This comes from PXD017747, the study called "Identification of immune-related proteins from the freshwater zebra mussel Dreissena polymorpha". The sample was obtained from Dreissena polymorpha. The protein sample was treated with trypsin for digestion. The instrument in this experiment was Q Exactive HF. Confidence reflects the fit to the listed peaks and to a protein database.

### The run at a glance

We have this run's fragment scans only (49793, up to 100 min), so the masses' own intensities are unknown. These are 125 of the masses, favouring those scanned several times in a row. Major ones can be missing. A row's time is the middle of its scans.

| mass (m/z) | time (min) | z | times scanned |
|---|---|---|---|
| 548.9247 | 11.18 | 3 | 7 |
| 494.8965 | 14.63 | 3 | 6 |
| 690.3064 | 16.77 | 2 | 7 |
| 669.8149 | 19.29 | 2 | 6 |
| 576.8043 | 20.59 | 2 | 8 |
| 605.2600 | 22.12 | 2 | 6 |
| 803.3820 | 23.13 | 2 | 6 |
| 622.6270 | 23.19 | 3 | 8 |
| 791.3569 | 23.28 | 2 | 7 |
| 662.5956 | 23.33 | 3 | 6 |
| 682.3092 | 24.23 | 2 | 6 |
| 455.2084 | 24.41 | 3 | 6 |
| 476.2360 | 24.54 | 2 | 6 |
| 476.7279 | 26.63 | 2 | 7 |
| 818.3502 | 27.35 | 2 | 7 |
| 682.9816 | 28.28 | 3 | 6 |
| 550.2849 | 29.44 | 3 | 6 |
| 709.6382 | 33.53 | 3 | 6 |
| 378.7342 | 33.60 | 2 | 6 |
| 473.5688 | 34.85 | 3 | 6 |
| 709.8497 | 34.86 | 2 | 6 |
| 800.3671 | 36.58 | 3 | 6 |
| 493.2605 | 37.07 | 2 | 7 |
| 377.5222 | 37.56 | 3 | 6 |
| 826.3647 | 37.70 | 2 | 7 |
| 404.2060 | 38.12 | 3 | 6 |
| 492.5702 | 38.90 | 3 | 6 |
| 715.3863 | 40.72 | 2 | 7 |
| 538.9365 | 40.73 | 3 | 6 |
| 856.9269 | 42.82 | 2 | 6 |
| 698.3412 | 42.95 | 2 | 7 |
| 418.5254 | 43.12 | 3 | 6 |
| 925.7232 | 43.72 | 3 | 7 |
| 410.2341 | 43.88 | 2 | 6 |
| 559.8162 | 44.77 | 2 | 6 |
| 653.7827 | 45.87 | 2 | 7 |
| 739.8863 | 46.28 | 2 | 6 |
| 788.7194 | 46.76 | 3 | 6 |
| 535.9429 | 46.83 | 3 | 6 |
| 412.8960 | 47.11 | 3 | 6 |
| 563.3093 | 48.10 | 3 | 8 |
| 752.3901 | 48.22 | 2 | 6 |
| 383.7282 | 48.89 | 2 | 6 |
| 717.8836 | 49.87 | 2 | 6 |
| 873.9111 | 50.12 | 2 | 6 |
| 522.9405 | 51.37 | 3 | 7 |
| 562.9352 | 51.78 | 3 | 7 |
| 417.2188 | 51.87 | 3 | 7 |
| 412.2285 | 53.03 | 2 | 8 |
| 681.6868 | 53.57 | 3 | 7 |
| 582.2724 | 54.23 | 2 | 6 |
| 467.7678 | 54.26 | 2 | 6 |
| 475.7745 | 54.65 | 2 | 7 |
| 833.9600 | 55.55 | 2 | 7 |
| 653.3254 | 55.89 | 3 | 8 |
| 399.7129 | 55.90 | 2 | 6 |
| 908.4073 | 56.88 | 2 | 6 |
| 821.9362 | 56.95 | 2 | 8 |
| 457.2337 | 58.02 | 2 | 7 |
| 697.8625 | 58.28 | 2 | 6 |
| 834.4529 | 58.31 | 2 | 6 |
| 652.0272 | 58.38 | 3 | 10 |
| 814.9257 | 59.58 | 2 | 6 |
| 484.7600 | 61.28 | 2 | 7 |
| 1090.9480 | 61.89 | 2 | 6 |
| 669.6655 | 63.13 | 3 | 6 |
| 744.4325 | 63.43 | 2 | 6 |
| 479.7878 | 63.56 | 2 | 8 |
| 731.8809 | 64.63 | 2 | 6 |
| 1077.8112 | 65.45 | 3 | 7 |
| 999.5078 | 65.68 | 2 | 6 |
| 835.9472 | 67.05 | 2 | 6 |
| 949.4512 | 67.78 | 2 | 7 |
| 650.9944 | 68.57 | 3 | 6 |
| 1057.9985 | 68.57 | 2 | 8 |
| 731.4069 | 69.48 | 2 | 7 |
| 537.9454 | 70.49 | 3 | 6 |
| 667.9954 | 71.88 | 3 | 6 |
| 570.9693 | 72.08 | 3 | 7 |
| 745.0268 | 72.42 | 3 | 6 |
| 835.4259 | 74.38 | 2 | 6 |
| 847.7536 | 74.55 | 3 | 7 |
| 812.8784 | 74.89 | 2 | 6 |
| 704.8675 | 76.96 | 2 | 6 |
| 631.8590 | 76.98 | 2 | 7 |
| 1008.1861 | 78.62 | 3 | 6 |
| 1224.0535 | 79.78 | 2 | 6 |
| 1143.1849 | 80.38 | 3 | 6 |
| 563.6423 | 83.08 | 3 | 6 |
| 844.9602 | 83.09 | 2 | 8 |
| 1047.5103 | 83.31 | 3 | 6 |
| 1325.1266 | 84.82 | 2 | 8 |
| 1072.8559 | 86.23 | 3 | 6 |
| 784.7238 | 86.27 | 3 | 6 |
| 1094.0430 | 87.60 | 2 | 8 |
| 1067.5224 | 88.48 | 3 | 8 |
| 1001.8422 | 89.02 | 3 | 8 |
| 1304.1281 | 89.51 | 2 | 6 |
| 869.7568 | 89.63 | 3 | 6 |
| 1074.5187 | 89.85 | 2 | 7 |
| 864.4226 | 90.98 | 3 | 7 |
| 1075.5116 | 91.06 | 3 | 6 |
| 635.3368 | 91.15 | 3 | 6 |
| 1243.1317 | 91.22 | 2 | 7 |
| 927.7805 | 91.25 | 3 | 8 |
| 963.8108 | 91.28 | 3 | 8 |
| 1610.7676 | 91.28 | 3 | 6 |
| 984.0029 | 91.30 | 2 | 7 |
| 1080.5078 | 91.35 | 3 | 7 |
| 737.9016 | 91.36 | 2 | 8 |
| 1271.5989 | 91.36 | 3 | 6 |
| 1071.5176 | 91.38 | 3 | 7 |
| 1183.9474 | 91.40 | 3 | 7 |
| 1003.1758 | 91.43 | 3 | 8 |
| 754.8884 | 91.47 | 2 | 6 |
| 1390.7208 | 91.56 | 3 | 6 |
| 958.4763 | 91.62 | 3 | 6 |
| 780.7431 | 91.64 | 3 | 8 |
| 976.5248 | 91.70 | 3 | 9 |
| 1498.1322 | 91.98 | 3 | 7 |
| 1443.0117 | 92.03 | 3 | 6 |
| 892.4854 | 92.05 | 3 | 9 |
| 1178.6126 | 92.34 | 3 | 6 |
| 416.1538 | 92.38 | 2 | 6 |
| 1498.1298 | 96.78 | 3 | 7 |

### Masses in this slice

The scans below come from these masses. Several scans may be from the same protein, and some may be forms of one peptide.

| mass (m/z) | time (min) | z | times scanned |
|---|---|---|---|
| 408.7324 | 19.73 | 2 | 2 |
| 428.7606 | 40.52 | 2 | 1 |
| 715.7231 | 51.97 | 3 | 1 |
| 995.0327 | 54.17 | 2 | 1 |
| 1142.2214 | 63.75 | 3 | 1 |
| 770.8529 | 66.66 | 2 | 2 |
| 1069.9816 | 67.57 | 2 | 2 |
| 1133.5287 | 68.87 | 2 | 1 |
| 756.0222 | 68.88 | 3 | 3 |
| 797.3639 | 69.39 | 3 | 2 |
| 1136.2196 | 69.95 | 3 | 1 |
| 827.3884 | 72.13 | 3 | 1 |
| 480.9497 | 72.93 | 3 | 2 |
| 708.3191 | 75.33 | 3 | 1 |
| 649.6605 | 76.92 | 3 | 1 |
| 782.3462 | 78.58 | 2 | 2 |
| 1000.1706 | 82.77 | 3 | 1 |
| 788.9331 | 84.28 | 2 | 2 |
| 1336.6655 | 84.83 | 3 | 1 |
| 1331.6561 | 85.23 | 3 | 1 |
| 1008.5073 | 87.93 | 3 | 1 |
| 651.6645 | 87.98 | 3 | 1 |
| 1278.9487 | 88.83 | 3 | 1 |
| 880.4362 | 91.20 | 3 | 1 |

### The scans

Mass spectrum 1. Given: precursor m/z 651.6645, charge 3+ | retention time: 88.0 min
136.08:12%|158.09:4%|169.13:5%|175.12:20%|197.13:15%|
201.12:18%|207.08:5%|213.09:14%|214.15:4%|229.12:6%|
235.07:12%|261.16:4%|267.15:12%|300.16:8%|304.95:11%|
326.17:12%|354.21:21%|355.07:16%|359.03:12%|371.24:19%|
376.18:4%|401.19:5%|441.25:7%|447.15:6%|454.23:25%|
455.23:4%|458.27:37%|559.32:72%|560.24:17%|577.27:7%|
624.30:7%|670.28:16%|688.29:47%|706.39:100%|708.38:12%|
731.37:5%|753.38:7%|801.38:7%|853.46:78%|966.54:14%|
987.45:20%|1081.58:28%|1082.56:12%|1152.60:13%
Possible peptides:
1. M[Oxidation]SPDLQIADLFFTSPVR | very strong, 99%
From: Aminopeptidase (DPMN_193970, A0A9D3Y1E4)
Fragment matches:
y6	706.39
y7	853.46
y5	559.32
b6	688.29
y4	458.27
y9	1081.58
PDLQ internal	454.23
y3-NH3	354.21
y1	175.12
b9	987.45
y3	371.24
DL-CO internal	201.12
b5	560.24
b6-H2O	670.28
PV internal	197.13
y8	966.54
PD internal	213.09
y10	1152.60
b2	235.07
PDL internal	326.17
IAD internal	300.16
y4-NH3	441.25
b7	801.38
b6-CH4SO	624.30
b4	447.15
DL internal	229.12
a2	207.08
PV-CO internal	169.13
DLF internal	376.18
y1-NH3	158.09

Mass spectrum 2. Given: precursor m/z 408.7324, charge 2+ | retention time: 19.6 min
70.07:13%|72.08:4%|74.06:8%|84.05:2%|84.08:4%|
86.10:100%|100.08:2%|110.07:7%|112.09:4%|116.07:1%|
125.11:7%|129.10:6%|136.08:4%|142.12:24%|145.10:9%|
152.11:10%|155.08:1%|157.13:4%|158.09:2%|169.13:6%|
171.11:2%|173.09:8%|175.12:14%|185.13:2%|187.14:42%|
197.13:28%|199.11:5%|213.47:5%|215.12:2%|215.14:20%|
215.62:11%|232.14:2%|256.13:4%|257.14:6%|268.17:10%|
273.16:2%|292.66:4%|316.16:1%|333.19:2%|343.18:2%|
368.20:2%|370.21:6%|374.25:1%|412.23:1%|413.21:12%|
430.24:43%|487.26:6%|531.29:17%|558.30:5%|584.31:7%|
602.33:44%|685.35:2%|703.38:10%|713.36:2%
Possible peptides:
1. LTATPTGR | very strong, 99%
From: Aminopeptidase (DPMN_193970, A0A9D3Y1E4)
Fragment matches:
immonium L/I	86.10
y6	602.33
y4	430.24
a2	187.14
b2-H2O	197.13
b2	215.14
y5	531.29
y1	175.12
immonium P	70.07
y4-NH3	413.21
y4²⁺	215.62
b3-H2O	268.17
y7	703.38
TA-CO internal	145.10
immonium T	74.06
TA internal	173.09
y6-H2O	584.31
y5-H2O²⁺	257.14
TP internal	199.11
PTG internal	256.13
immonium R-NH3	112.09
y6-H2O²⁺	292.66
y3	333.19
y2	232.14
y7-H2O²⁺	343.18
y2-NH3	215.12
y1-NH3	158.09
TP-CO internal	171.11
y3-NH3	316.16
y4-H2O	412.23
TA-H2O internal	155.08

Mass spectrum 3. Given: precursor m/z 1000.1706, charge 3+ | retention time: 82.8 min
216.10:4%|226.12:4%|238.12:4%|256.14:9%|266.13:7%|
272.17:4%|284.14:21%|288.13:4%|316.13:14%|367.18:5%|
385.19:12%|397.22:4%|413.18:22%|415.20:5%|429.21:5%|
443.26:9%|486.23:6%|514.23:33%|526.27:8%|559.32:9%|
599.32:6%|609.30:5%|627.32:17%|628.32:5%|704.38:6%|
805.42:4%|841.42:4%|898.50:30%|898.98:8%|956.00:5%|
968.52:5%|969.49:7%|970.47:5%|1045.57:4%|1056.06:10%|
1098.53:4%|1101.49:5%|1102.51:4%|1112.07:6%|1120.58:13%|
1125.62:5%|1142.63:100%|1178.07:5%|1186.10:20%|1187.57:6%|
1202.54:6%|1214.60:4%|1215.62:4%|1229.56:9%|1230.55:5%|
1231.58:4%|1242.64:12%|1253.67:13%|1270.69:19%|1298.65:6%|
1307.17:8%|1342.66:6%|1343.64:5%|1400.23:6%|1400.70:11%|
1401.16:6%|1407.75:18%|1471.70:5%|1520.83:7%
Possible peptides:
1. TPWEIMESLDFQLHQPFPNKGVLDR selected as M+1 | very strong, 99%
From: Aminopeptidase (DPMN_193970, A0A9D3Y1E4)
Fragment matches:
y10	1142.63
b4	514.23
y8	898.50
PWE internal	413.18
PW internal	284.14
y20²⁺	1186.10
y11	1270.69
y12	1407.75
WE internal	316.13
y19²⁺	1120.58
y11-NH3	1253.67
b3	385.19
y21²⁺	1242.64
y18²⁺	1056.06
PW-CO internal	256.14
y5	559.32
y22²⁺	1307.17
PWEI internal	526.27
HQ internal	266.13
y13	1520.83
y12²⁺	704.38
y22-NH3²⁺	1298.65
y19-NH3²⁺	1112.07
b10	1202.54
y16²⁺	956.00
b3-H2O	367.18
y10-NH3	1125.62
b5-H2O	609.30
WEI internal	429.21
QP internal	226.12
y9	1045.57
WE-CO internal	288.13
PNKG internal	397.22

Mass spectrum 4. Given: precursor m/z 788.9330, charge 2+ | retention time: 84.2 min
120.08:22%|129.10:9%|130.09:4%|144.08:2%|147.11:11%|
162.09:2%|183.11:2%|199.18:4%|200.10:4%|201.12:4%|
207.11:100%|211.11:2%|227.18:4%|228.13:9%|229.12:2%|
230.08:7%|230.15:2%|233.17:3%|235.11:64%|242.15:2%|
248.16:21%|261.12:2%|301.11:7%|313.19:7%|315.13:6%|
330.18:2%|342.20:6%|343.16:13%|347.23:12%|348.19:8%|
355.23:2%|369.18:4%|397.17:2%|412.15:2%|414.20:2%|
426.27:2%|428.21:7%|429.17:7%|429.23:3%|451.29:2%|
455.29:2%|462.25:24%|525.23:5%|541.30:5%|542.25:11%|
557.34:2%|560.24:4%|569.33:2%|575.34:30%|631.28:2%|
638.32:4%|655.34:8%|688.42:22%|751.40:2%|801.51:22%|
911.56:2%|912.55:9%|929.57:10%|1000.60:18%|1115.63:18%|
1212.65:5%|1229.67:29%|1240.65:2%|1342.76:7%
Possible peptides:
1. SFINDAQLILDVTK | very strong, 99%
From: Aminopeptidase (DPMN_193970, A0A9D3Y1E4)
Fragment matches:
a2	207.11
b2	235.11
y5	575.34
y11	1229.67
y4	462.25
y7	801.51
y6	688.42
immonium F	120.08
y2	248.16
y9	1000.60
IND internal	343.16
y3	347.23
y1	147.11
y8	929.57
y8-NH3	912.55
IN internal	228.13
y1-H2O	129.10
b3	348.19
ND internal	230.08
DAQL internal	428.21
AQL internal	313.19
y12	1342.76
NDAQ internal	429.17
NDA internal	301.11
ILD internal	342.20
DAQ internal	315.13
AQ internal	200.10
VT internal	201.12
y1-NH3	130.09
LI internal	227.18
LI-CO internal	199.18
b5-NH3	560.24
y2-H2O	230.15
INDA internal	414.20
b3-H2O	330.18
QL internal	242.15
LILD internal	455.29
b6-NH3	631.28
LD internal	229.12
VT-H2O internal	183.11
y8-H2O	911.56
AQLI internal	426.27
QLI internal	355.23

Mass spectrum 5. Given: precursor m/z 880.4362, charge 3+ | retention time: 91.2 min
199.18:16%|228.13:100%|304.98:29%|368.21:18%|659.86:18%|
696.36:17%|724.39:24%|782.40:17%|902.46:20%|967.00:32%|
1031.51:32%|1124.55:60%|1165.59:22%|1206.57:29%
Possible peptides:
1. INYWEEIQDEVISWLYRPRE selected as M+1 | strong, 90%
From: Aminopeptidase (DPMN_193970, A0A9D3Y1E4)
Fragment matches:
b2	228.13
y17²⁺	1124.55
y16²⁺	1031.51
y11²⁺	724.39
y14²⁺	902.46
y10²⁺	659.86

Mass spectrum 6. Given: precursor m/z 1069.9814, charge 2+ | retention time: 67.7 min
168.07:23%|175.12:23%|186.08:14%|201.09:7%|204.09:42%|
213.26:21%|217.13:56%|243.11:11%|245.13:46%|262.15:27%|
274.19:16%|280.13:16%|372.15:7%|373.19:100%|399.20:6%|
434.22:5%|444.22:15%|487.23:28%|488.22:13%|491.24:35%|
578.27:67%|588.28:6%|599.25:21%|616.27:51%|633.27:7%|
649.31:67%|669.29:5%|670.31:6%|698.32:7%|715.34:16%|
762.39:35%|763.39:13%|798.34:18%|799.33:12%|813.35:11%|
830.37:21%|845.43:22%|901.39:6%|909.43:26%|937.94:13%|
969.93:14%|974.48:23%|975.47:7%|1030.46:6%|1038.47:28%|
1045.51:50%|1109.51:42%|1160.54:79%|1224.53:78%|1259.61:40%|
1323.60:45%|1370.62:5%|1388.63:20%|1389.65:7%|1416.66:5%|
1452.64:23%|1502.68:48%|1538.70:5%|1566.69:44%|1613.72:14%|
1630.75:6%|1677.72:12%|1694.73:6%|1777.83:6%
Possible peptides:
1. EAPFQNEVDAEM[Oxidation]LASGC[Carbamidomethyl]VR | very strong, 99%
From: Aminopeptidase (DPMN_193970, A0A9D3Y1E4)
Fragment matches:
PFQ internal	373.19
y11-CH4SO	1160.54
y11	1224.53
y5	578.27
y6	649.31
PF-CO internal	217.13
PFQNE internal	616.27
y10-CH4SO	1045.51
y14-CH4SO	1502.68
PF internal	245.13
y12	1323.60
y14	1566.69
y10	1109.51
y12-CH4SO	1259.61
y4	491.24
y7	762.39
y9	1038.47
PFQN internal	487.23
y8	909.43
y1	175.12
y9-CH4SO	974.48
y13	1452.64
y8-CH4SO	845.43
b7-H2O	798.34
b3-H2O	280.13
y2	274.19
PFQNEV internal	715.34
APFQ internal	444.22
y17²⁺	969.93
y17-CH4SO²⁺	937.94
y15-NH3	1677.72
b7-NH3	799.33
QN internal	243.11
QNE internal	372.15
b2	201.09
y15	1694.73
b9	1030.46
y16-CH4SO	1777.83
y15-CH4SO	1630.75
y3	434.22
b6-H2O	669.29

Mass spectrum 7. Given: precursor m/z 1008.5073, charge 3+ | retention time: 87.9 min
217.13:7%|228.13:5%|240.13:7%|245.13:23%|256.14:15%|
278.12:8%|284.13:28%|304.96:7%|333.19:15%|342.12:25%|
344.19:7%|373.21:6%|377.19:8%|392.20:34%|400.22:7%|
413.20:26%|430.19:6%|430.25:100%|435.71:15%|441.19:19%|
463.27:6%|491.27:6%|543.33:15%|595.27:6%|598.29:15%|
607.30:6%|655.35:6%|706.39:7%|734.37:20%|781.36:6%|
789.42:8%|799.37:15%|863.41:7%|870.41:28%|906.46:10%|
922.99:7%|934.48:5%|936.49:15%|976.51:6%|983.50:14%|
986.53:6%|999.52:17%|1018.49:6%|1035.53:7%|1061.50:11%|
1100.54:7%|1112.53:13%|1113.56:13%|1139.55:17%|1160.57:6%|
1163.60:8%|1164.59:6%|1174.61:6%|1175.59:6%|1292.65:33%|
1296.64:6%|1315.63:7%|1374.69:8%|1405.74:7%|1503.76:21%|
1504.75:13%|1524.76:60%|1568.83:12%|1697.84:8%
Possible peptides:
1. M[Oxidation]GHVTASVALETLEYLEKEAEYLPWK | very strong, 99%
From: Aminopeptidase (DPMN_193970, A0A9D3Y1E4)
Fragment matches:
y3	430.25
y10	1292.65
b9	870.41
a4	413.20
b3	342.12
b4	441.19
y4	543.33
b12-H2O²⁺	598.29
y2	333.19
b8	799.37
b9²⁺	435.71
b10	983.50
b11	1112.53
y7	906.46
y9	1163.60
y13	1697.84
b3-CH4SO	278.12
b4-CH4SO	377.19
y8	1035.53
y5	706.39
y11	1405.74
b12²⁺	607.30
b8-H2O	781.36
b6-H2O	595.27
y8-NH3	1018.49

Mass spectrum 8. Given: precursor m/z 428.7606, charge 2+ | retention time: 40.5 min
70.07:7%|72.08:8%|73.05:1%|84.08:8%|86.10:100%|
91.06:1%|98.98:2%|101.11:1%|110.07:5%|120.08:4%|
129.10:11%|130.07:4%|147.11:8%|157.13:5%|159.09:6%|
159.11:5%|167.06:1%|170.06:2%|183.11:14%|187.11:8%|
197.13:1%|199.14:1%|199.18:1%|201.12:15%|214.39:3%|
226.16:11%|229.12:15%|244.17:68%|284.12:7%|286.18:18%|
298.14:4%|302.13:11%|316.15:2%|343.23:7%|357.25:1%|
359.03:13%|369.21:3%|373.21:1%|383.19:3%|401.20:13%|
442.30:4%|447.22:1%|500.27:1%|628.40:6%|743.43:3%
Possible peptides:
1. LDSVVVPK | very strong, 99%
From: Aminopeptidase (DPMN_193970, A0A9D3Y1E4)
Fragment matches:
immonium L/I	86.10
y2	244.17
SVV internal	286.18
a2	201.12
b2	229.12
DSVV internal	401.20
y1-H2O	129.10
y2-H2O	226.16
DSV internal	302.13
y1	147.11
SV internal	187.11
immonium K-NH3	84.08
immonium V	72.08
y3	343.23
DSV-H2O internal	284.12
immonium P	70.07
y6	628.40
SV-CO internal	159.11
b3-H2O	298.14
y4	442.30
y7	743.43
b3	316.15
VV internal	199.14
VP internal	197.13
immonium K	101.11

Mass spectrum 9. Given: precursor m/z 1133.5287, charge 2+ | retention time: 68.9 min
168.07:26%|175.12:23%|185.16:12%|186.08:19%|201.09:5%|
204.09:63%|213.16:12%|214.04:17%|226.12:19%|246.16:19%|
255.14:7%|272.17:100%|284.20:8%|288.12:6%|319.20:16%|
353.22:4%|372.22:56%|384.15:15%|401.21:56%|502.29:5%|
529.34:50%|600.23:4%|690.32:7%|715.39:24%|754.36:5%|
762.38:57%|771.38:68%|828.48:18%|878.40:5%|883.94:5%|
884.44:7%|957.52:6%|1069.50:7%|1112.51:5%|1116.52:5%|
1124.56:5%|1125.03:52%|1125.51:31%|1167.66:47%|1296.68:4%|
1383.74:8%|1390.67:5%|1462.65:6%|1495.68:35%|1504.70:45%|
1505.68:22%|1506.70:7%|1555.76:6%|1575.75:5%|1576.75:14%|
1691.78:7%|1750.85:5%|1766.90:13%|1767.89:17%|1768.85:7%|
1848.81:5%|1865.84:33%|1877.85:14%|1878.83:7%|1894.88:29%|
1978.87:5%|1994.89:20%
Possible peptides:
1. RMTLGPDANGNYVDVFDEPR | strong, 90%
From: Aminopeptidase (DPMN_193970, A0A9D3Y1E4)
Fragment matches:
y2	272.17
b7	771.38
y6	762.38
y3	401.21
p-NH3²⁺	1125.03
b14	1504.70
y13	1495.68
b17	1865.84
y1	175.12
b18	1994.89
y17	1877.85
y2-NH3	255.14
b17-NH3	1848.81
b7-NH3	754.36
b4	502.29

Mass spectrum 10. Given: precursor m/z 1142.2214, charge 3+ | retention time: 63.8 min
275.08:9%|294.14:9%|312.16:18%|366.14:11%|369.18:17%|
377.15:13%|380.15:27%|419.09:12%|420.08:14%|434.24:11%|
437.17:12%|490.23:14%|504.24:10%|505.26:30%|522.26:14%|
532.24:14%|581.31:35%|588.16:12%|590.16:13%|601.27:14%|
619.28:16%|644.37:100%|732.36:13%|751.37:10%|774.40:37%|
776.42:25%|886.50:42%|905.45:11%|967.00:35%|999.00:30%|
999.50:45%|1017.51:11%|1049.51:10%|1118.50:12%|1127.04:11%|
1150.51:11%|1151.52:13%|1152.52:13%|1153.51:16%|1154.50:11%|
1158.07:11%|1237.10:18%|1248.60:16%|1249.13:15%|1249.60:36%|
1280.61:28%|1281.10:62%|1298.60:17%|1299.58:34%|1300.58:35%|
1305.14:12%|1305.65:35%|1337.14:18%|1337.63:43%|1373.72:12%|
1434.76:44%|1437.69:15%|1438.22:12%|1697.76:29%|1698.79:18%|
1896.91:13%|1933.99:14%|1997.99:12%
Possible peptides:
1. EISGYSIISC[Carbamidomethyl]SQTPHEM[Oxidation]IEMQVNKPLTTGR selected as M+2 | moderate, 70%
2. EISGYSIISC[Carbamidomethyl]SQTPHEMIEM[Oxidation]QVNKPLTTGR selected as M+2 | very weak, 15%
3. EISGYSIISC[Carbamidomethyl]SQ[Deamidated]TPHEM[Oxidation]IEMQVNKPLTTGR selected as M+1 | very weak, 5%
4. none of these | very weak, 10%
From: Aminopeptidase (DPMN_193970, A0A9D3Y1E4)
Fragment matches for the first candidate:
y6	644.37
y17²⁺ M+1	999.50
y23²⁺ M+1	1337.63
y8	886.50
y23-CH4SO²⁺ M+1	1305.65
y17-CH4SO²⁺	967.00
y17²⁺	999.00
y22²⁺	1280.61
b3-H2O	312.16
y21²⁺	1237.10
y23²⁺	1337.14
b4-H2O	369.18
y22-CH4SO²⁺	1248.60
b6-H2O	619.28
b5-H2O	532.24
b7-H2O	732.36
y23-CH4SO²⁺	1305.14
y12	1373.72
y4	434.24
y18²⁺	1049.51

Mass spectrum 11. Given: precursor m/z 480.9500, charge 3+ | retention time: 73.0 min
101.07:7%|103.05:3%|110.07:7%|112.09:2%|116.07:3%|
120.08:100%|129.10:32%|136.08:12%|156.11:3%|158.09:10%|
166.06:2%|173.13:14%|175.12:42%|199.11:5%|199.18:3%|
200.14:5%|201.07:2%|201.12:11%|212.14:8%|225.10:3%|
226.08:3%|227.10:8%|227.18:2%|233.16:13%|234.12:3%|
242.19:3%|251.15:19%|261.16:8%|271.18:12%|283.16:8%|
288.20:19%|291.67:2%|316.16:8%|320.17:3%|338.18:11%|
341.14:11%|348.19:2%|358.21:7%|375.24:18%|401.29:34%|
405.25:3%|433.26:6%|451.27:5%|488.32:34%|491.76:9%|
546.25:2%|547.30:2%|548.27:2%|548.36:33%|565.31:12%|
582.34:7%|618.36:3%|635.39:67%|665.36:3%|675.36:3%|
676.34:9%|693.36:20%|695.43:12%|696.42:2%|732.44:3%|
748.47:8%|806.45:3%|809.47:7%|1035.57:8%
Possible peptides:
1. LHSLNQLFLSIR | very strong, 99%
From: Aminopeptidase (DPMN_193970, A0A9D3Y1E4)
Fragment matches:
immonium F	120.08
y5	635.39
y1	175.12
y4	488.32
b6	693.36
b2	251.15
y2	288.20
y3	375.24
SL-CO internal	173.13
LF-CO internal	233.16
b5	565.31
y2-NH3	271.18
SL internal	201.12
b3	338.18
y1-NH3	158.09
b6-NH3	676.34
y6	748.47
b5²⁺	283.16
LF internal	261.16
y3-NH3	358.21
immonium Q	101.07
immonium H	110.07
b4-H2O	433.26
b4	451.27
b3-H2O	320.17
y5-NH3	618.36
HS internal	225.10
b6-H2O	675.36
b7	806.45
b5-H2O	547.30
immonium R-NH3	112.09
FLS internal	348.19

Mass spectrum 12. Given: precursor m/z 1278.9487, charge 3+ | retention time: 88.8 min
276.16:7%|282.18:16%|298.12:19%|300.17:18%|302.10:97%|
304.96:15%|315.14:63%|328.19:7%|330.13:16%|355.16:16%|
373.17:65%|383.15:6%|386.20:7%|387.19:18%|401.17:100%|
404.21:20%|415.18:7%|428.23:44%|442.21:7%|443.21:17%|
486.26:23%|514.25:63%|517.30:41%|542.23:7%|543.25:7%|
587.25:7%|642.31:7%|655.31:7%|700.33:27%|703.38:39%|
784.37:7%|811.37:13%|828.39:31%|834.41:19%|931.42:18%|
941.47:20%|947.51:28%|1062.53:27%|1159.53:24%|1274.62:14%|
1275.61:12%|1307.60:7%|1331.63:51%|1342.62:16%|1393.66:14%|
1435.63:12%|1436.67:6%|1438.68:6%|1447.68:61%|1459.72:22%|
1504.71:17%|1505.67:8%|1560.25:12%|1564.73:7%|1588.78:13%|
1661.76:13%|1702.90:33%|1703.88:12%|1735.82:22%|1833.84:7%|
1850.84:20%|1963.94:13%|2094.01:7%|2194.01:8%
Possible peptides:
1. ADDVIWQIPIAC[Carbamidomethyl]TSATELDFEKGPDDIMWLQEK | very strong, 99%
From: Aminopeptidase (DPMN_193970, A0A9D3Y1E4)
Fragment matches:
b4	401.17
b3	302.10
a4	373.17
b5	514.25
WQ internal	315.14
y25²⁺	1447.68
y11	1331.63
IWQ internal	428.23
y4	517.30
y5	703.38
b7	828.39
y7	947.51
y8	1062.53
b6	700.33
y9-H2O	1159.53
a5	486.26
y12	1459.72
y14	1735.82
y15	1850.84
y3	404.21
b8	941.47
y6	834.41
IW internal	300.17
y3-NH3	387.19
DDVI internal	443.21
DDV internal	330.13
y23²⁺	1342.62
PIA internal	282.18
y10	1274.62
y13	1588.78
b7-NH3	811.37
y16	1963.94
y18	2194.01
y3-H2O	386.20
DVI internal	328.19
PIAC[Carbamidomethyl] internal	442.21
y2	276.16
y15-NH3	1833.84
b4-H2O	383.15
y25-H2O²⁺	1438.68

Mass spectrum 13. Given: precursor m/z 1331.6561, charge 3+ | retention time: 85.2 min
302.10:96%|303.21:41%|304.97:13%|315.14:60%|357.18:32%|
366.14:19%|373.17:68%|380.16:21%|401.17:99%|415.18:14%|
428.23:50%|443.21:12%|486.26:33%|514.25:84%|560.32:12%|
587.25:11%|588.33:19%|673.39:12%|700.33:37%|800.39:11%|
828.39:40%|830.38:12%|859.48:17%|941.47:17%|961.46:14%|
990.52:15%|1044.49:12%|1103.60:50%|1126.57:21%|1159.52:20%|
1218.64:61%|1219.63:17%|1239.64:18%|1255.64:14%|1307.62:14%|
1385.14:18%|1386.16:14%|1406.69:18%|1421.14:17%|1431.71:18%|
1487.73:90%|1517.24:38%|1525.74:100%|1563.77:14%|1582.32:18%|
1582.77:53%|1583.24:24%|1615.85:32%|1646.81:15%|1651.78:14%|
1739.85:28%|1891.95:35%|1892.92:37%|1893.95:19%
Possible peptides:
1. ADDVIWQIPIAC[Carbamidomethyl]TSATELDFEKGPDDIMWLQEKR selected as M+2 | very strong, 99%
From: Aminopeptidase (DPMN_193970, A0A9D3Y1E4)
Fragment matches:
y26²⁺	1525.74
b4	401.17
b3	302.10
y12	1487.73
b5	514.25
a4	373.17
y9	1218.64
WQ internal	315.14
IWQ internal	428.23
y8	1103.60
y2	303.21
b7	828.39
y26-NH3²⁺	1517.24
b6	700.33
y15	1891.95
a5	486.26
y13	1615.85
y32-H2O²⁺	1893.95
y23²⁺	1385.14
y6	859.48
b8	941.47
y7	990.52
y5	673.39
y4	560.32
DDVI internal	443.21

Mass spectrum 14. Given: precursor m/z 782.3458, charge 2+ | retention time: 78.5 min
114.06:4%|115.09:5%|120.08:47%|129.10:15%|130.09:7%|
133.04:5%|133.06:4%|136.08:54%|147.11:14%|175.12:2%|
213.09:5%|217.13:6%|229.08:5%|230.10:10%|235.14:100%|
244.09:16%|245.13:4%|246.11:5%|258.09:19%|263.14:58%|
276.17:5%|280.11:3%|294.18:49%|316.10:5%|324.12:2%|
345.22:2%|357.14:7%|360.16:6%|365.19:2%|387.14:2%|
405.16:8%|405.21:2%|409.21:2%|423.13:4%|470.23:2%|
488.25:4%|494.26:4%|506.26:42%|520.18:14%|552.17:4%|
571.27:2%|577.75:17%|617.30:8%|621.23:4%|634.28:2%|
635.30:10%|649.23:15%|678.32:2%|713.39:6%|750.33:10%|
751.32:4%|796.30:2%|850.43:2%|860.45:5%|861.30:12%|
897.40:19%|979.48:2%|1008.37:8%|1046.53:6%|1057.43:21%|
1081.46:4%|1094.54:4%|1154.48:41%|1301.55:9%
Possible peptides:
1. YVFPC[Carbamidomethyl]FDEPDFK | very strong, 99%
From: Aminopeptidase (DPMN_193970, A0A9D3Y1E4)
Fragment matches:
a2	235.14
b2	263.14
immonium Y	136.08
y2	294.18
immonium F	120.08
y4	506.26
y9	1154.48
y8	1057.43
PC[Carbamidomethyl] internal	258.09
y7	897.40
y9²⁺	577.75
PC[Carbamidomethyl]FDE internal	649.23
y1-H2O	129.10
PC[Carbamidomethyl]FD internal	520.18
y1	147.11
PC[Carbamidomethyl]-CO internal	230.10
y5	635.30
y6	750.33
y10	1301.55
y5-H2O	617.30
FPC[Carbamidomethyl] internal	405.16
y1-NH3	130.09
PDF internal	360.16
PD internal	213.09
immonium C(cam)	133.04
y2-H2O	276.17
C[Carbamidomethyl]FD internal	423.13
C[Carbamidomethyl]FDE internal	552.17
b2-H2O	245.13
y4-H2O	488.25
y3	409.21

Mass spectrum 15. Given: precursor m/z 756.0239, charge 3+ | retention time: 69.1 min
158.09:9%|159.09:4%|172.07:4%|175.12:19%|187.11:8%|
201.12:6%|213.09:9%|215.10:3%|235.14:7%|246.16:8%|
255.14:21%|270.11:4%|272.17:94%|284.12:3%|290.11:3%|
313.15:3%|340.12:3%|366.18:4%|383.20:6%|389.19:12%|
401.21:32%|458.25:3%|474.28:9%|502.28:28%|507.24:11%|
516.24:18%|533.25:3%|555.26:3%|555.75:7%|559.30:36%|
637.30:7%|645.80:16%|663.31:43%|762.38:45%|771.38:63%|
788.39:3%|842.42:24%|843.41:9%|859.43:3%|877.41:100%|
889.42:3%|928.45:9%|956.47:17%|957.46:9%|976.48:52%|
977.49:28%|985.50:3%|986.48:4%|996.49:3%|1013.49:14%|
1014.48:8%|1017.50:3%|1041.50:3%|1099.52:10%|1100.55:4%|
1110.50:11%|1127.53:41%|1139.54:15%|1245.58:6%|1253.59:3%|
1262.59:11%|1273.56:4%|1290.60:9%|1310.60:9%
The same neutral mass as scan 9, in a different charge state and at about the same time. Recurring here: that scan's b4, b7, y1, y2, y3 and y6.
Possible peptides:
1. RMTLGPDANGNYVDVFDEPR | very strong, 99%
From: Aminopeptidase (DPMN_193970, A0A9D3Y1E4)
Fragment matches:
y7	877.41
y2	272.17
b7	771.38
y8	976.48
y6	762.38
y5	663.31
b11	1127.53
b5	559.30
y3	401.21
b4	502.28
b8	842.42
y2-NH3	255.14
y1	175.12
y4	516.24
b9	956.47
b12²⁺	645.80
y9	1139.54
b10	1013.49
b3	389.19
b10²⁺	507.24
a12	1262.59
b11-NH3	1110.50
PD internal	213.09
b12	1290.60
a4	474.28
y1-NH3	158.09
y11	1310.60
VD-CO internal	187.11
b11-NH3²⁺	555.75
y3-H2O	383.20
GPD internal	270.11
b12-NH3	1273.56
NG internal	172.07
b11-H2O²⁺	555.26
PDA internal	284.12
VD internal	215.10
y10	1253.59

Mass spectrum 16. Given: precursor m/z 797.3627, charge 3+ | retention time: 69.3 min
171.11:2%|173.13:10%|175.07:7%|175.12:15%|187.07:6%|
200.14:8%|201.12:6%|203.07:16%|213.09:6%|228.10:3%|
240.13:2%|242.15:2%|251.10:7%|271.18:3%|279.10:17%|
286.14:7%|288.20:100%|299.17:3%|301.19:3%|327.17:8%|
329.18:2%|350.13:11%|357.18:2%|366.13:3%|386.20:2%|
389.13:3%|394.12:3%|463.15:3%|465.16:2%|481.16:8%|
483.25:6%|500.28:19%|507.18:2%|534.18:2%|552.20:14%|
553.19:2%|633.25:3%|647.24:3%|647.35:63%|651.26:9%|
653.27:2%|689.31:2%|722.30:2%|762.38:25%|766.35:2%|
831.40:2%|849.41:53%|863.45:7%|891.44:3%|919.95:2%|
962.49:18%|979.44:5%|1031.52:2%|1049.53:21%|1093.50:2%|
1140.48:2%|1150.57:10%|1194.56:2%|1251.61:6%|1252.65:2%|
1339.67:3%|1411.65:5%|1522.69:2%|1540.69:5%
Possible peptides:
1. SDYDAVAKEC[Carbamidomethyl]TTSLSDFPDIR | very strong, 99%
From: Aminopeptidase (DPMN_193970, A0A9D3Y1E4)
Fragment matches:
y2	288.20
y5	647.35
y7	849.41
y6	762.38
y9	1049.53
y4	500.28
y8	962.49
DY internal	279.10
b2	203.07
y1	175.12
b5	552.20
YDA internal	350.13
y10	1150.57
SL-CO internal	173.13
b6	651.26
AK internal	200.14
b4	481.16
DY-CO internal	251.10
a2	175.07
DAV internal	286.14
DA internal	187.07
y4-NH3	483.25
y11	1251.61
PD internal	213.09
SL internal	201.12
y12	1411.65
b9	979.44
y13	1540.69
b3	366.13
b6-H2O	633.25
b4-H2O	463.15
y2-NH3	271.18
DYD internal	394.12
DAVA internal	357.18
b7	722.30
y9-H2O	1031.52
DYDA internal	465.16
y3-NH3	386.20
AV internal	171.11
y16²⁺	919.95
y7-H2O	831.40
AKE internal	329.18
AVA internal	242.15
y13-H2O	1522.69
b5-H2O	534.18

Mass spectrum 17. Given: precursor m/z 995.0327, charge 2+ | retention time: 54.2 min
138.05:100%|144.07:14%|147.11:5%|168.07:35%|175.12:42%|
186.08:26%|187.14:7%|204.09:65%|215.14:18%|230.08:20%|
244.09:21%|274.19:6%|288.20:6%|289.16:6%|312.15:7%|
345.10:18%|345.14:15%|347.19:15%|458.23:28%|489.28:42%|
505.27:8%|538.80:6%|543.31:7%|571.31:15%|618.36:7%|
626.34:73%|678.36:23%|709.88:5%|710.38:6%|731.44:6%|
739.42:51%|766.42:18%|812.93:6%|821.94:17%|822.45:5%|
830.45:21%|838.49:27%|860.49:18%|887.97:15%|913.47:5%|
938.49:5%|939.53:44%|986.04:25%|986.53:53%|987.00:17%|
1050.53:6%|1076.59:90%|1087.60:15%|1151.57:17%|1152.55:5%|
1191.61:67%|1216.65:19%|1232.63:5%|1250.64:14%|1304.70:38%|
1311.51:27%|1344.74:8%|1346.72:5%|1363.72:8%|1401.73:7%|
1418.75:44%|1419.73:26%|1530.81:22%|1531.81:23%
Possible peptides:
1. LTDQLNLDHTVIHSINR | very strong, 99%
From: Aminopeptidase (DPMN_193970, A0A9D3Y1E4)
Fragment matches:
y9	1076.59
y5	626.34
y10	1191.61
p-H2O²⁺ M+1	986.53
y6	739.42
y8	939.53
y12	1418.75
y4	489.28
y1	175.12
y11	1304.70
b4	458.23
y7	838.49
p-H2O²⁺	986.04
y13	1531.81
DQ internal	244.09
y14²⁺	830.45
y13²⁺	766.42
b2	215.14
b10	1151.57
y14-NH3²⁺	821.94
TDQ internal	345.14
b5	571.31
y15²⁺	887.97
b11	1250.64
b12	1363.72
a2	187.14
b3-H2O	312.15
y12-NH3	1401.73
b9	1050.53
y9²⁺	538.80
y12²⁺ M+1	710.38
y2	289.16
y12²⁺	709.88
b8	913.47
b11-H2O	1232.63
y16²⁺	938.49

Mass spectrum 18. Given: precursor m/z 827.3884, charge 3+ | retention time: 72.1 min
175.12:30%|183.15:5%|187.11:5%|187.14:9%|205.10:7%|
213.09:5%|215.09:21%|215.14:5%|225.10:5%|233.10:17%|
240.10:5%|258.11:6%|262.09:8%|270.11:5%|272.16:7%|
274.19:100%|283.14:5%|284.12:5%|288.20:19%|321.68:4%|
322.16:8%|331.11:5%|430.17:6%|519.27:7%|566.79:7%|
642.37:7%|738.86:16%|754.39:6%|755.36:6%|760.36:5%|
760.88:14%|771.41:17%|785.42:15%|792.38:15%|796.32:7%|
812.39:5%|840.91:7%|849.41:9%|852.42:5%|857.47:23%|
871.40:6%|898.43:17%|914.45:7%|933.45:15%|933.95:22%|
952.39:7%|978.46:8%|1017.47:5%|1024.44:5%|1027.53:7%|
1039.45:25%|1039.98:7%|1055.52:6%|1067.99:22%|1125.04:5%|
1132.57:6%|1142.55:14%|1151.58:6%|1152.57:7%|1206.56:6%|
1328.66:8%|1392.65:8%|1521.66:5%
Possible peptides:
1. MTLGPDANGNYVDVFDEPRDVR | very strong, 99%
From: Aminopeptidase (DPMN_193970, A0A9D3Y1E4)
Fragment matches:
y2	274.19
y1	175.12
y19²⁺	1067.99
y16²⁺ M+1	933.95
b2-H2O	215.09
b2	233.10
y6	771.41
y16²⁺	933.45
TL-CO internal	187.14
y11-H2O	1328.66
a2	205.10
y14²⁺	840.91
y5	642.37
TLG internal	272.16
y9²⁺	566.79
y6-NH3	754.39
y9	1132.57
y12²⁺	755.36
PD internal	213.09
y13²⁺	812.39
GPD internal	270.11
TL internal	215.14
PDA internal	284.12
y5²⁺	321.68

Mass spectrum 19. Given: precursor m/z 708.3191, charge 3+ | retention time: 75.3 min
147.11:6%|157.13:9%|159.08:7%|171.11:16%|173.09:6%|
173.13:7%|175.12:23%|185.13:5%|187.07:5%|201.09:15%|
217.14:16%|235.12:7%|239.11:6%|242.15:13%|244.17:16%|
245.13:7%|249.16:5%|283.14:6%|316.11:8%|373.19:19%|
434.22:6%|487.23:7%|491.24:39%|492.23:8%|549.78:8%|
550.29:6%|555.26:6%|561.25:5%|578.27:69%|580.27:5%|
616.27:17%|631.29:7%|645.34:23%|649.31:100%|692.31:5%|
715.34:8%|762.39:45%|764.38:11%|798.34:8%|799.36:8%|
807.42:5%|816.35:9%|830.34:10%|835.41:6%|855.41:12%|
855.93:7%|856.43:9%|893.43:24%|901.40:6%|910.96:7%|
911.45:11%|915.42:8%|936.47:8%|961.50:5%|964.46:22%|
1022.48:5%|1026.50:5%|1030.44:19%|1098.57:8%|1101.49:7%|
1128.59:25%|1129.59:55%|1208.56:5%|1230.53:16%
Compared with scan 6, the neutral mass is about 16.01 Da lighter. The peaks in common include that scan's b2, b9, y1, y3, y4, y5, y6 and y7. Shifted by that mass: scan 6's y8 to 893.43.
Possible peptides:
1. EAPFQNEVDAEMLASGC[Carbamidomethyl]VR | strong, 90%
From: Aminopeptidase (DPMN_193970, A0A9D3Y1E4)
Fragment matches:
y6	649.31
y5	578.27
y7	762.39
y4	491.24
y8	893.43
y1	175.12
y7-NH3²⁺	373.19
b9	1030.44
b11	1230.53
PF-CO internal	217.14
b2	201.09
LA-CO internal	157.13
b7	816.35
DAE internal	316.11
b7-H2O	798.34
PFQNEV internal	715.34
b8	915.42
y6-H2O	631.29
AS internal	159.08
PFQN internal	487.23
b10	1101.49
PF internal	245.13
a2	173.09
y3	434.22
b5-H2O	555.26
LA internal	185.13
DA internal	187.07
y9	1022.48
y5-NH3	561.25

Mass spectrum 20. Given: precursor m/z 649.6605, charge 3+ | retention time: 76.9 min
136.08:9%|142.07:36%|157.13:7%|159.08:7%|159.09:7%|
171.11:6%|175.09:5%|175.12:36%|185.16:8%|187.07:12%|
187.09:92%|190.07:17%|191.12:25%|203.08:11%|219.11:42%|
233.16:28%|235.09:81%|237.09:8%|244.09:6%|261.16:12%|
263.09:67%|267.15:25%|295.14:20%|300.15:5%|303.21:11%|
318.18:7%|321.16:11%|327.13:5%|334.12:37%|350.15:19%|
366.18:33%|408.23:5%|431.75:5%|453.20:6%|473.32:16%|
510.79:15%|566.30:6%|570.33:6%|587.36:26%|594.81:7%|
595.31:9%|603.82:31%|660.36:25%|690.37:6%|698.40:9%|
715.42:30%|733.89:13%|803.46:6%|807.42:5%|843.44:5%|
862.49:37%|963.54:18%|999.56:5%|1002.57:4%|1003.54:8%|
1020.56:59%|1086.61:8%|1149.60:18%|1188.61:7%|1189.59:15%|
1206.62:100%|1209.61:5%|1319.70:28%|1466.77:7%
Possible peptides:
1. MMAFFLGEGTFQNGLKR | very strong, 99%
From: Aminopeptidase (DPMN_193970, A0A9D3Y1E4)
Fragment matches:
y11	1206.62
a2	235.09
b2	263.09
y9	1020.56
AF internal	219.11
b3	334.12
y7	862.49
y1	175.12
AFF internal	366.18
y11²⁺	603.82
y6	715.42
FL-CO internal	233.16
y12	1319.70
y5	587.36
AF-CO internal	191.12
FF-CO internal	267.15
y12²⁺	660.36
FF internal	295.14
MAF internal	350.15
y8	963.54
y10	1149.60
y4	473.32
y11-NH3	1189.59
y9²⁺	510.79
y13²⁺	733.89
FL internal	261.16
GE internal	187.07
MA internal	203.08
y2	303.21
y6-NH3	698.40
y11-H2O²⁺ M+1	595.31
y9-NH3	1003.54
y11-H2O²⁺	594.81
GT internal	159.08
y11-H2O	1188.61
FLG internal	318.18
y13	1466.77
GEG internal	244.09
LG internal	171.11
y5-NH3	570.33
y10-H2O²⁺	566.30
MA-CO internal	175.09
FFL internal	408.23
y7²⁺	431.75
y14²⁺	807.42
LGE internal	300.15

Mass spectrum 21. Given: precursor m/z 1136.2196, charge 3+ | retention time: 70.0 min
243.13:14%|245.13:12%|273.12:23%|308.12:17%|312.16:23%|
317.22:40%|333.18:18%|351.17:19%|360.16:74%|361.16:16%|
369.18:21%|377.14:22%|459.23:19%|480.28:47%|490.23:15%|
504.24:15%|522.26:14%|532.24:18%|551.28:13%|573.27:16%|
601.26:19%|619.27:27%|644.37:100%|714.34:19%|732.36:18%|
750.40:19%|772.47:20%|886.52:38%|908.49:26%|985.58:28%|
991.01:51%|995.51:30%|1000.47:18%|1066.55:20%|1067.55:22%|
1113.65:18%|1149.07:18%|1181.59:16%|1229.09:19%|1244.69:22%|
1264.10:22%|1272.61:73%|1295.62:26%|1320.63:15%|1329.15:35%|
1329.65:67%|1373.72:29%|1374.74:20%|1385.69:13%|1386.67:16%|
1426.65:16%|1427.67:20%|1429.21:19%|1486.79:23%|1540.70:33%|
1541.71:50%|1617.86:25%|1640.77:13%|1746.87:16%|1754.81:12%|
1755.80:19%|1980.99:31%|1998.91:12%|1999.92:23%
Possible peptides:
1. EISGYSIISC[Carbamidomethyl]SQTPHEMIEMQVNKPLTTGR | very strong, 99%
From: Aminopeptidase (DPMN_193970, A0A9D3Y1E4)
Fragment matches:
y6	644.37
y22²⁺	1272.61
y23²⁺ M+1	1329.65
y17²⁺	991.01
y8	886.52
y23²⁺	1329.15
y17	1980.99
y12	1373.72
y9	985.58
b6-H2O	619.27
y14	1617.86
b3-H2O	312.16
y13	1486.79
y11	1244.69
y22-NH3²⁺	1264.10
b4-H2O	369.18
b13 M+1	1427.67
y7	772.47
y25²⁺	1429.21
y21²⁺	1229.09
b7-H2O	732.36
y20²⁺	1149.07
b5-H2O	532.24
y10	1113.65
y3	333.18
SGY internal	308.12
b13	1426.65
y15	1746.87
y23-NH3²⁺	1320.63
b2	243.13
y24²⁺	1385.69

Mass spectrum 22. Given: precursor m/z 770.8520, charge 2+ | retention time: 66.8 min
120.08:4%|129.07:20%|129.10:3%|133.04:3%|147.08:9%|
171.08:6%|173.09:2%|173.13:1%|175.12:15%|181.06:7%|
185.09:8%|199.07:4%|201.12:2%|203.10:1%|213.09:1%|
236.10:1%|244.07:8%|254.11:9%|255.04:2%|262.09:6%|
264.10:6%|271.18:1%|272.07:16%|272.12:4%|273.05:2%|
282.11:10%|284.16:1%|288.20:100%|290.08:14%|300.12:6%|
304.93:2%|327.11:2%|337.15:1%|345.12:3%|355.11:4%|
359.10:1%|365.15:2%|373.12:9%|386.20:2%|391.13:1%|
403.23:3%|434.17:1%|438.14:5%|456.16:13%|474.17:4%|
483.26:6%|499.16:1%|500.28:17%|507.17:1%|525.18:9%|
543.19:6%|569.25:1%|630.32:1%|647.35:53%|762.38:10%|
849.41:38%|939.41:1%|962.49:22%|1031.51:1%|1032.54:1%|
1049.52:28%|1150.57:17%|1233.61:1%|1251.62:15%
Relative to scan 16, this peptide measures about 849.38 Da lighter. The peaks in common include scan 16's y4, y5, y6, y7, y8, y9, y10 and y11.
Possible peptides:
1. EC[Carbamidomethyl]TTSLSDFPDIR | very strong, 99%
From: Aminopeptidase (DPMN_193970, A0A9D3Y1E4)
Fragment matches:
y2	288.20
y5	647.35
y7	849.41
y9	1049.52
y8	962.49
y10	1150.57
y4	500.28
b2-H2O	272.07
y11	1251.62
y1	175.12
b2	290.08
y6	762.38
b3-H2O	373.12
PD-CO internal	185.09
a2	262.09
y4-NH3	483.26
b4-H2O	474.17
immonium F	120.08
y3	403.23
immonium C(cam)	133.04
y3-NH3	386.20
SL internal	201.12
b3	391.13
y11-H2O	1233.61
y5-NH3	630.32
PD internal	213.09
SL-CO internal	173.13
y2-NH3	271.18
y9-H2O	1031.51
TT internal	203.10

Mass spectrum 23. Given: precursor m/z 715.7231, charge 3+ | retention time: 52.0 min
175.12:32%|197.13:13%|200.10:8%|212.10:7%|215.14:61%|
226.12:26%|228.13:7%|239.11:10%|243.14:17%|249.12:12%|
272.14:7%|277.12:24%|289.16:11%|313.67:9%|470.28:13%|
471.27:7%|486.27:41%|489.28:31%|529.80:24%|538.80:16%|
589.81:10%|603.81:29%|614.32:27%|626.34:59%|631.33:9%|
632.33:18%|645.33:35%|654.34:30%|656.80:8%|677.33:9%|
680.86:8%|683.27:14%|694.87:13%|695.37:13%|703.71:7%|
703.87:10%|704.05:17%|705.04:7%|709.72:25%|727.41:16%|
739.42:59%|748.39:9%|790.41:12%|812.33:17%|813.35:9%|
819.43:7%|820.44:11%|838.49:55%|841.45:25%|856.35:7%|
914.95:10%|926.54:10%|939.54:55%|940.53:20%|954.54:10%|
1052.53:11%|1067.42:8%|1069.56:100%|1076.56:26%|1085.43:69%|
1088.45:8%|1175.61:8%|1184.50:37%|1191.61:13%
Relative to scan 17, this peptide measures about 156.10 Da heavier. Shared peaks include that scan's y2, y4, y5, y6, y7, y8, y9²⁺ and y10. Moved by the same mass: scan 17's b4 to 614.32 (b5 here), b5 to 727.41 (b6 here), b8 to 1069.56 (b9 here).
Possible peptides:
1. RLTDQLNLDHTVIHSINR | very strong, 99%
From: Aminopeptidase (DPMN_193970, A0A9D3Y1E4)
Fragment matches:
b9	1069.56
LT internal	215.14
y5	626.34
y6	739.42
y8	939.54
y7	838.49
b4	486.27
b11-H2O²⁺	645.33
y1	175.12
y4	489.28
b11²⁺	654.34
b10²⁺	603.81
b5	614.32
p-H2O³⁺	709.72
b7	841.45
y9-H2O²⁺	529.80
y9²⁺	538.80
b6	727.41
b12-H2O²⁺ M+1	695.37
y10	1191.61
LT-H2O internal	197.13
b12-H2O²⁺	694.87
y8²⁺	470.28
b9-NH3	1052.53
b14-NH3²⁺	820.44
y2	289.16
b12²⁺	703.87
b8	954.54
a8	926.54
HT internal	239.11
y5²⁺	313.67
LN internal	228.13
y2-NH3	272.14
y4-H2O	471.27

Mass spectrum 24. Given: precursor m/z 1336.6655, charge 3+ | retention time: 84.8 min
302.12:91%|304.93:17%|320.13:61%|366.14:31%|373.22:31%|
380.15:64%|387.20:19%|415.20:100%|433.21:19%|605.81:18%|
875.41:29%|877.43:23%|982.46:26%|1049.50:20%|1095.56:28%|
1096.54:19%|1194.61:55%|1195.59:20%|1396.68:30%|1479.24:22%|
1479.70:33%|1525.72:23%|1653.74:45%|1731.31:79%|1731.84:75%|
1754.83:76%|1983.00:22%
Possible peptides:
1. TMSIITSDSIGLYHAAFTDKVTGAESDVLTTMFEPTR selected as M+2 | strong, 90%
From: Aminopeptidase (DPMN_193970, A0A9D3Y1E4)
Fragment matches:
b4-H2O	415.20
b3-H2O	302.12
y16	1754.83
b3	320.13
y10	1194.61
y3	373.22
y12	1396.68
y9	1095.56
y8	982.46
y13	1525.72
y27²⁺	1479.24
b4	433.21

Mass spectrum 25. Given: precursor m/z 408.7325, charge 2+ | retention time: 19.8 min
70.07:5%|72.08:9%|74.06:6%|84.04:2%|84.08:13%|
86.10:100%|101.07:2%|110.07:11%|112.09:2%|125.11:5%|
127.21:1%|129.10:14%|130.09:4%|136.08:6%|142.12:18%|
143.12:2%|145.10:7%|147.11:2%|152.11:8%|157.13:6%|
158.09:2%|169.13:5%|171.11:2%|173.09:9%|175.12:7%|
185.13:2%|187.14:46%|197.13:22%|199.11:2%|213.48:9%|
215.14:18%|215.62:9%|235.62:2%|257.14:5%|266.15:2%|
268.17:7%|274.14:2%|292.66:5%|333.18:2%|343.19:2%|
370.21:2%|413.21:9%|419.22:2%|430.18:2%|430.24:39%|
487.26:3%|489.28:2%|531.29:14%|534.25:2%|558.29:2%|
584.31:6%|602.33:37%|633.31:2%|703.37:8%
The same precursor as scan 2 and at about the same time. The peaks in common include scan 2's b2, y1, y3, y4, y4²⁺, y5, y6 and y7.
Possible peptides:
1. LTATPTGR | very strong, 99%
From: Aminopeptidase (DPMN_193970, A0A9D3Y1E4)
Fragment matches:
immonium L/I	86.10
a2	187.14
y4	430.24
y6	602.33
b2-H2O	197.13
b2	215.14
y5	531.29
y4-NH3	413.21
TA internal	173.09
y4²⁺	215.62
y7	703.37
b3-H2O	268.17
y1	175.12
TA-CO internal	145.10
y6-H2O	584.31
immonium T	74.06
y5-H2O²⁺	257.14
immonium P	70.07
y6-H2O²⁺	292.66
y3	333.18
TP-CO internal	171.11
TP internal	199.11
TAT internal	274.14
y5²⁺	266.15
immonium R-NH3	112.09
y7-H2O²⁺	343.19
y1-NH3	158.09

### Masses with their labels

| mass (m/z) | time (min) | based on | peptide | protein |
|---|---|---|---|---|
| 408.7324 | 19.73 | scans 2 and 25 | LTATPTGR | Aminopeptidase (A0A9D3Y1E4) |
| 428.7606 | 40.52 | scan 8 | LDSVVVPK | Aminopeptidase (A0A9D3Y1E4) |
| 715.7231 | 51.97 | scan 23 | RLTDQLNLDHTVIHSINR | Aminopeptidase (A0A9D3Y1E4) |
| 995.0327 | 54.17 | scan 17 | LTDQLNLDHTVIHSINR | Aminopeptidase (A0A9D3Y1E4) |
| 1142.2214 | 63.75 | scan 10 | EISGYSIISC[Carbamidomethyl]SQTPHEM[Oxidation]IEMQVNKPLTTGR selected as M+2 (modification uncertain) | Aminopeptidase (A0A9D3Y1E4) |
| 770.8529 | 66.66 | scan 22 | EC[Carbamidomethyl]TTSLSDFPDIR | Aminopeptidase (A0A9D3Y1E4) |
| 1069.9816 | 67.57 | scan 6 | EAPFQNEVDAEM[Oxidation]LASGC[Carbamidomethyl]VR | Aminopeptidase (A0A9D3Y1E4) |
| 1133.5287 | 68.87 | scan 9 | RMTLGPDANGNYVDVFDEPR | Aminopeptidase (A0A9D3Y1E4) |
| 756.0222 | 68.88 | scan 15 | RMTLGPDANGNYVDVFDEPR | Aminopeptidase (A0A9D3Y1E4) |
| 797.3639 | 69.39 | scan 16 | SDYDAVAKEC[Carbamidomethyl]TTSLSDFPDIR | Aminopeptidase (A0A9D3Y1E4) |
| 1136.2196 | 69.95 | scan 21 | EISGYSIISC[Carbamidomethyl]SQTPHEMIEMQVNKPLTTGR | Aminopeptidase (A0A9D3Y1E4) |
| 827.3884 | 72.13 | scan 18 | MTLGPDANGNYVDVFDEPRDVR | Aminopeptidase (A0A9D3Y1E4) |
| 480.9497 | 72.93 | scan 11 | LHSLNQLFLSIR | Aminopeptidase (A0A9D3Y1E4) |
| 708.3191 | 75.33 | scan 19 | EAPFQNEVDAEMLASGC[Carbamidomethyl]VR | Aminopeptidase (A0A9D3Y1E4) |
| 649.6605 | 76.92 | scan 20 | MMAFFLGEGTFQNGLKR | Aminopeptidase (A0A9D3Y1E4) |
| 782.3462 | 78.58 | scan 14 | YVFPC[Carbamidomethyl]FDEPDFK | Aminopeptidase (A0A9D3Y1E4) |
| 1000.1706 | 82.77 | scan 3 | TPWEIMESLDFQLHQPFPNKGVLDR selected as M+1 | Aminopeptidase (A0A9D3Y1E4) |
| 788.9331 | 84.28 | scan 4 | SFINDAQLILDVTK | Aminopeptidase (A0A9D3Y1E4) |
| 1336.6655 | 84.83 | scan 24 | TMSIITSDSIGLYHAAFTDKVTGAESDVLTTMFEPTR selected as M+2 | Aminopeptidase (A0A9D3Y1E4) |
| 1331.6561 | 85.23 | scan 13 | ADDVIWQIPIAC[Carbamidomethyl]TSATELDFEKGPDDIMWLQEKR selected as M+2 | Aminopeptidase (A0A9D3Y1E4) |
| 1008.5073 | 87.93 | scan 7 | M[Oxidation]GHVTASVALETLEYLEKEAEYLPWK | Aminopeptidase (A0A9D3Y1E4) |
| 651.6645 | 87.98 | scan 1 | M[Oxidation]SPDLQIADLFFTSPVR | Aminopeptidase (A0A9D3Y1E4) |
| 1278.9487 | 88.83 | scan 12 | ADDVIWQIPIAC[Carbamidomethyl]TSATELDFEKGPDDIMWLQEK | Aminopeptidase (A0A9D3Y1E4) |
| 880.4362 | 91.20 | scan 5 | INYWEEIQDEVISWLYRPRE selected as M+1 | Aminopeptidase (A0A9D3Y1E4) |

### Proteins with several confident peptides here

- Scans 1, 2, 3, 4, 5, 6, 7, 8, 9, 10, 11, 12, 13, 14, 15, 16, 17, 18, 19, 20, 21, 22, 23, 24 and 25: 21 peptides of Aminopeptidase (DPMN_193970, A0A9D3Y1E4). These scans cover residues 23-43, 87-98, 184-213, 221-257, 260-271, 293-315, 347-360, 379-386, 461-477, 522-538, 615-648, 683-700, 713-738, 847-898 and 968-987 of its 987 residues.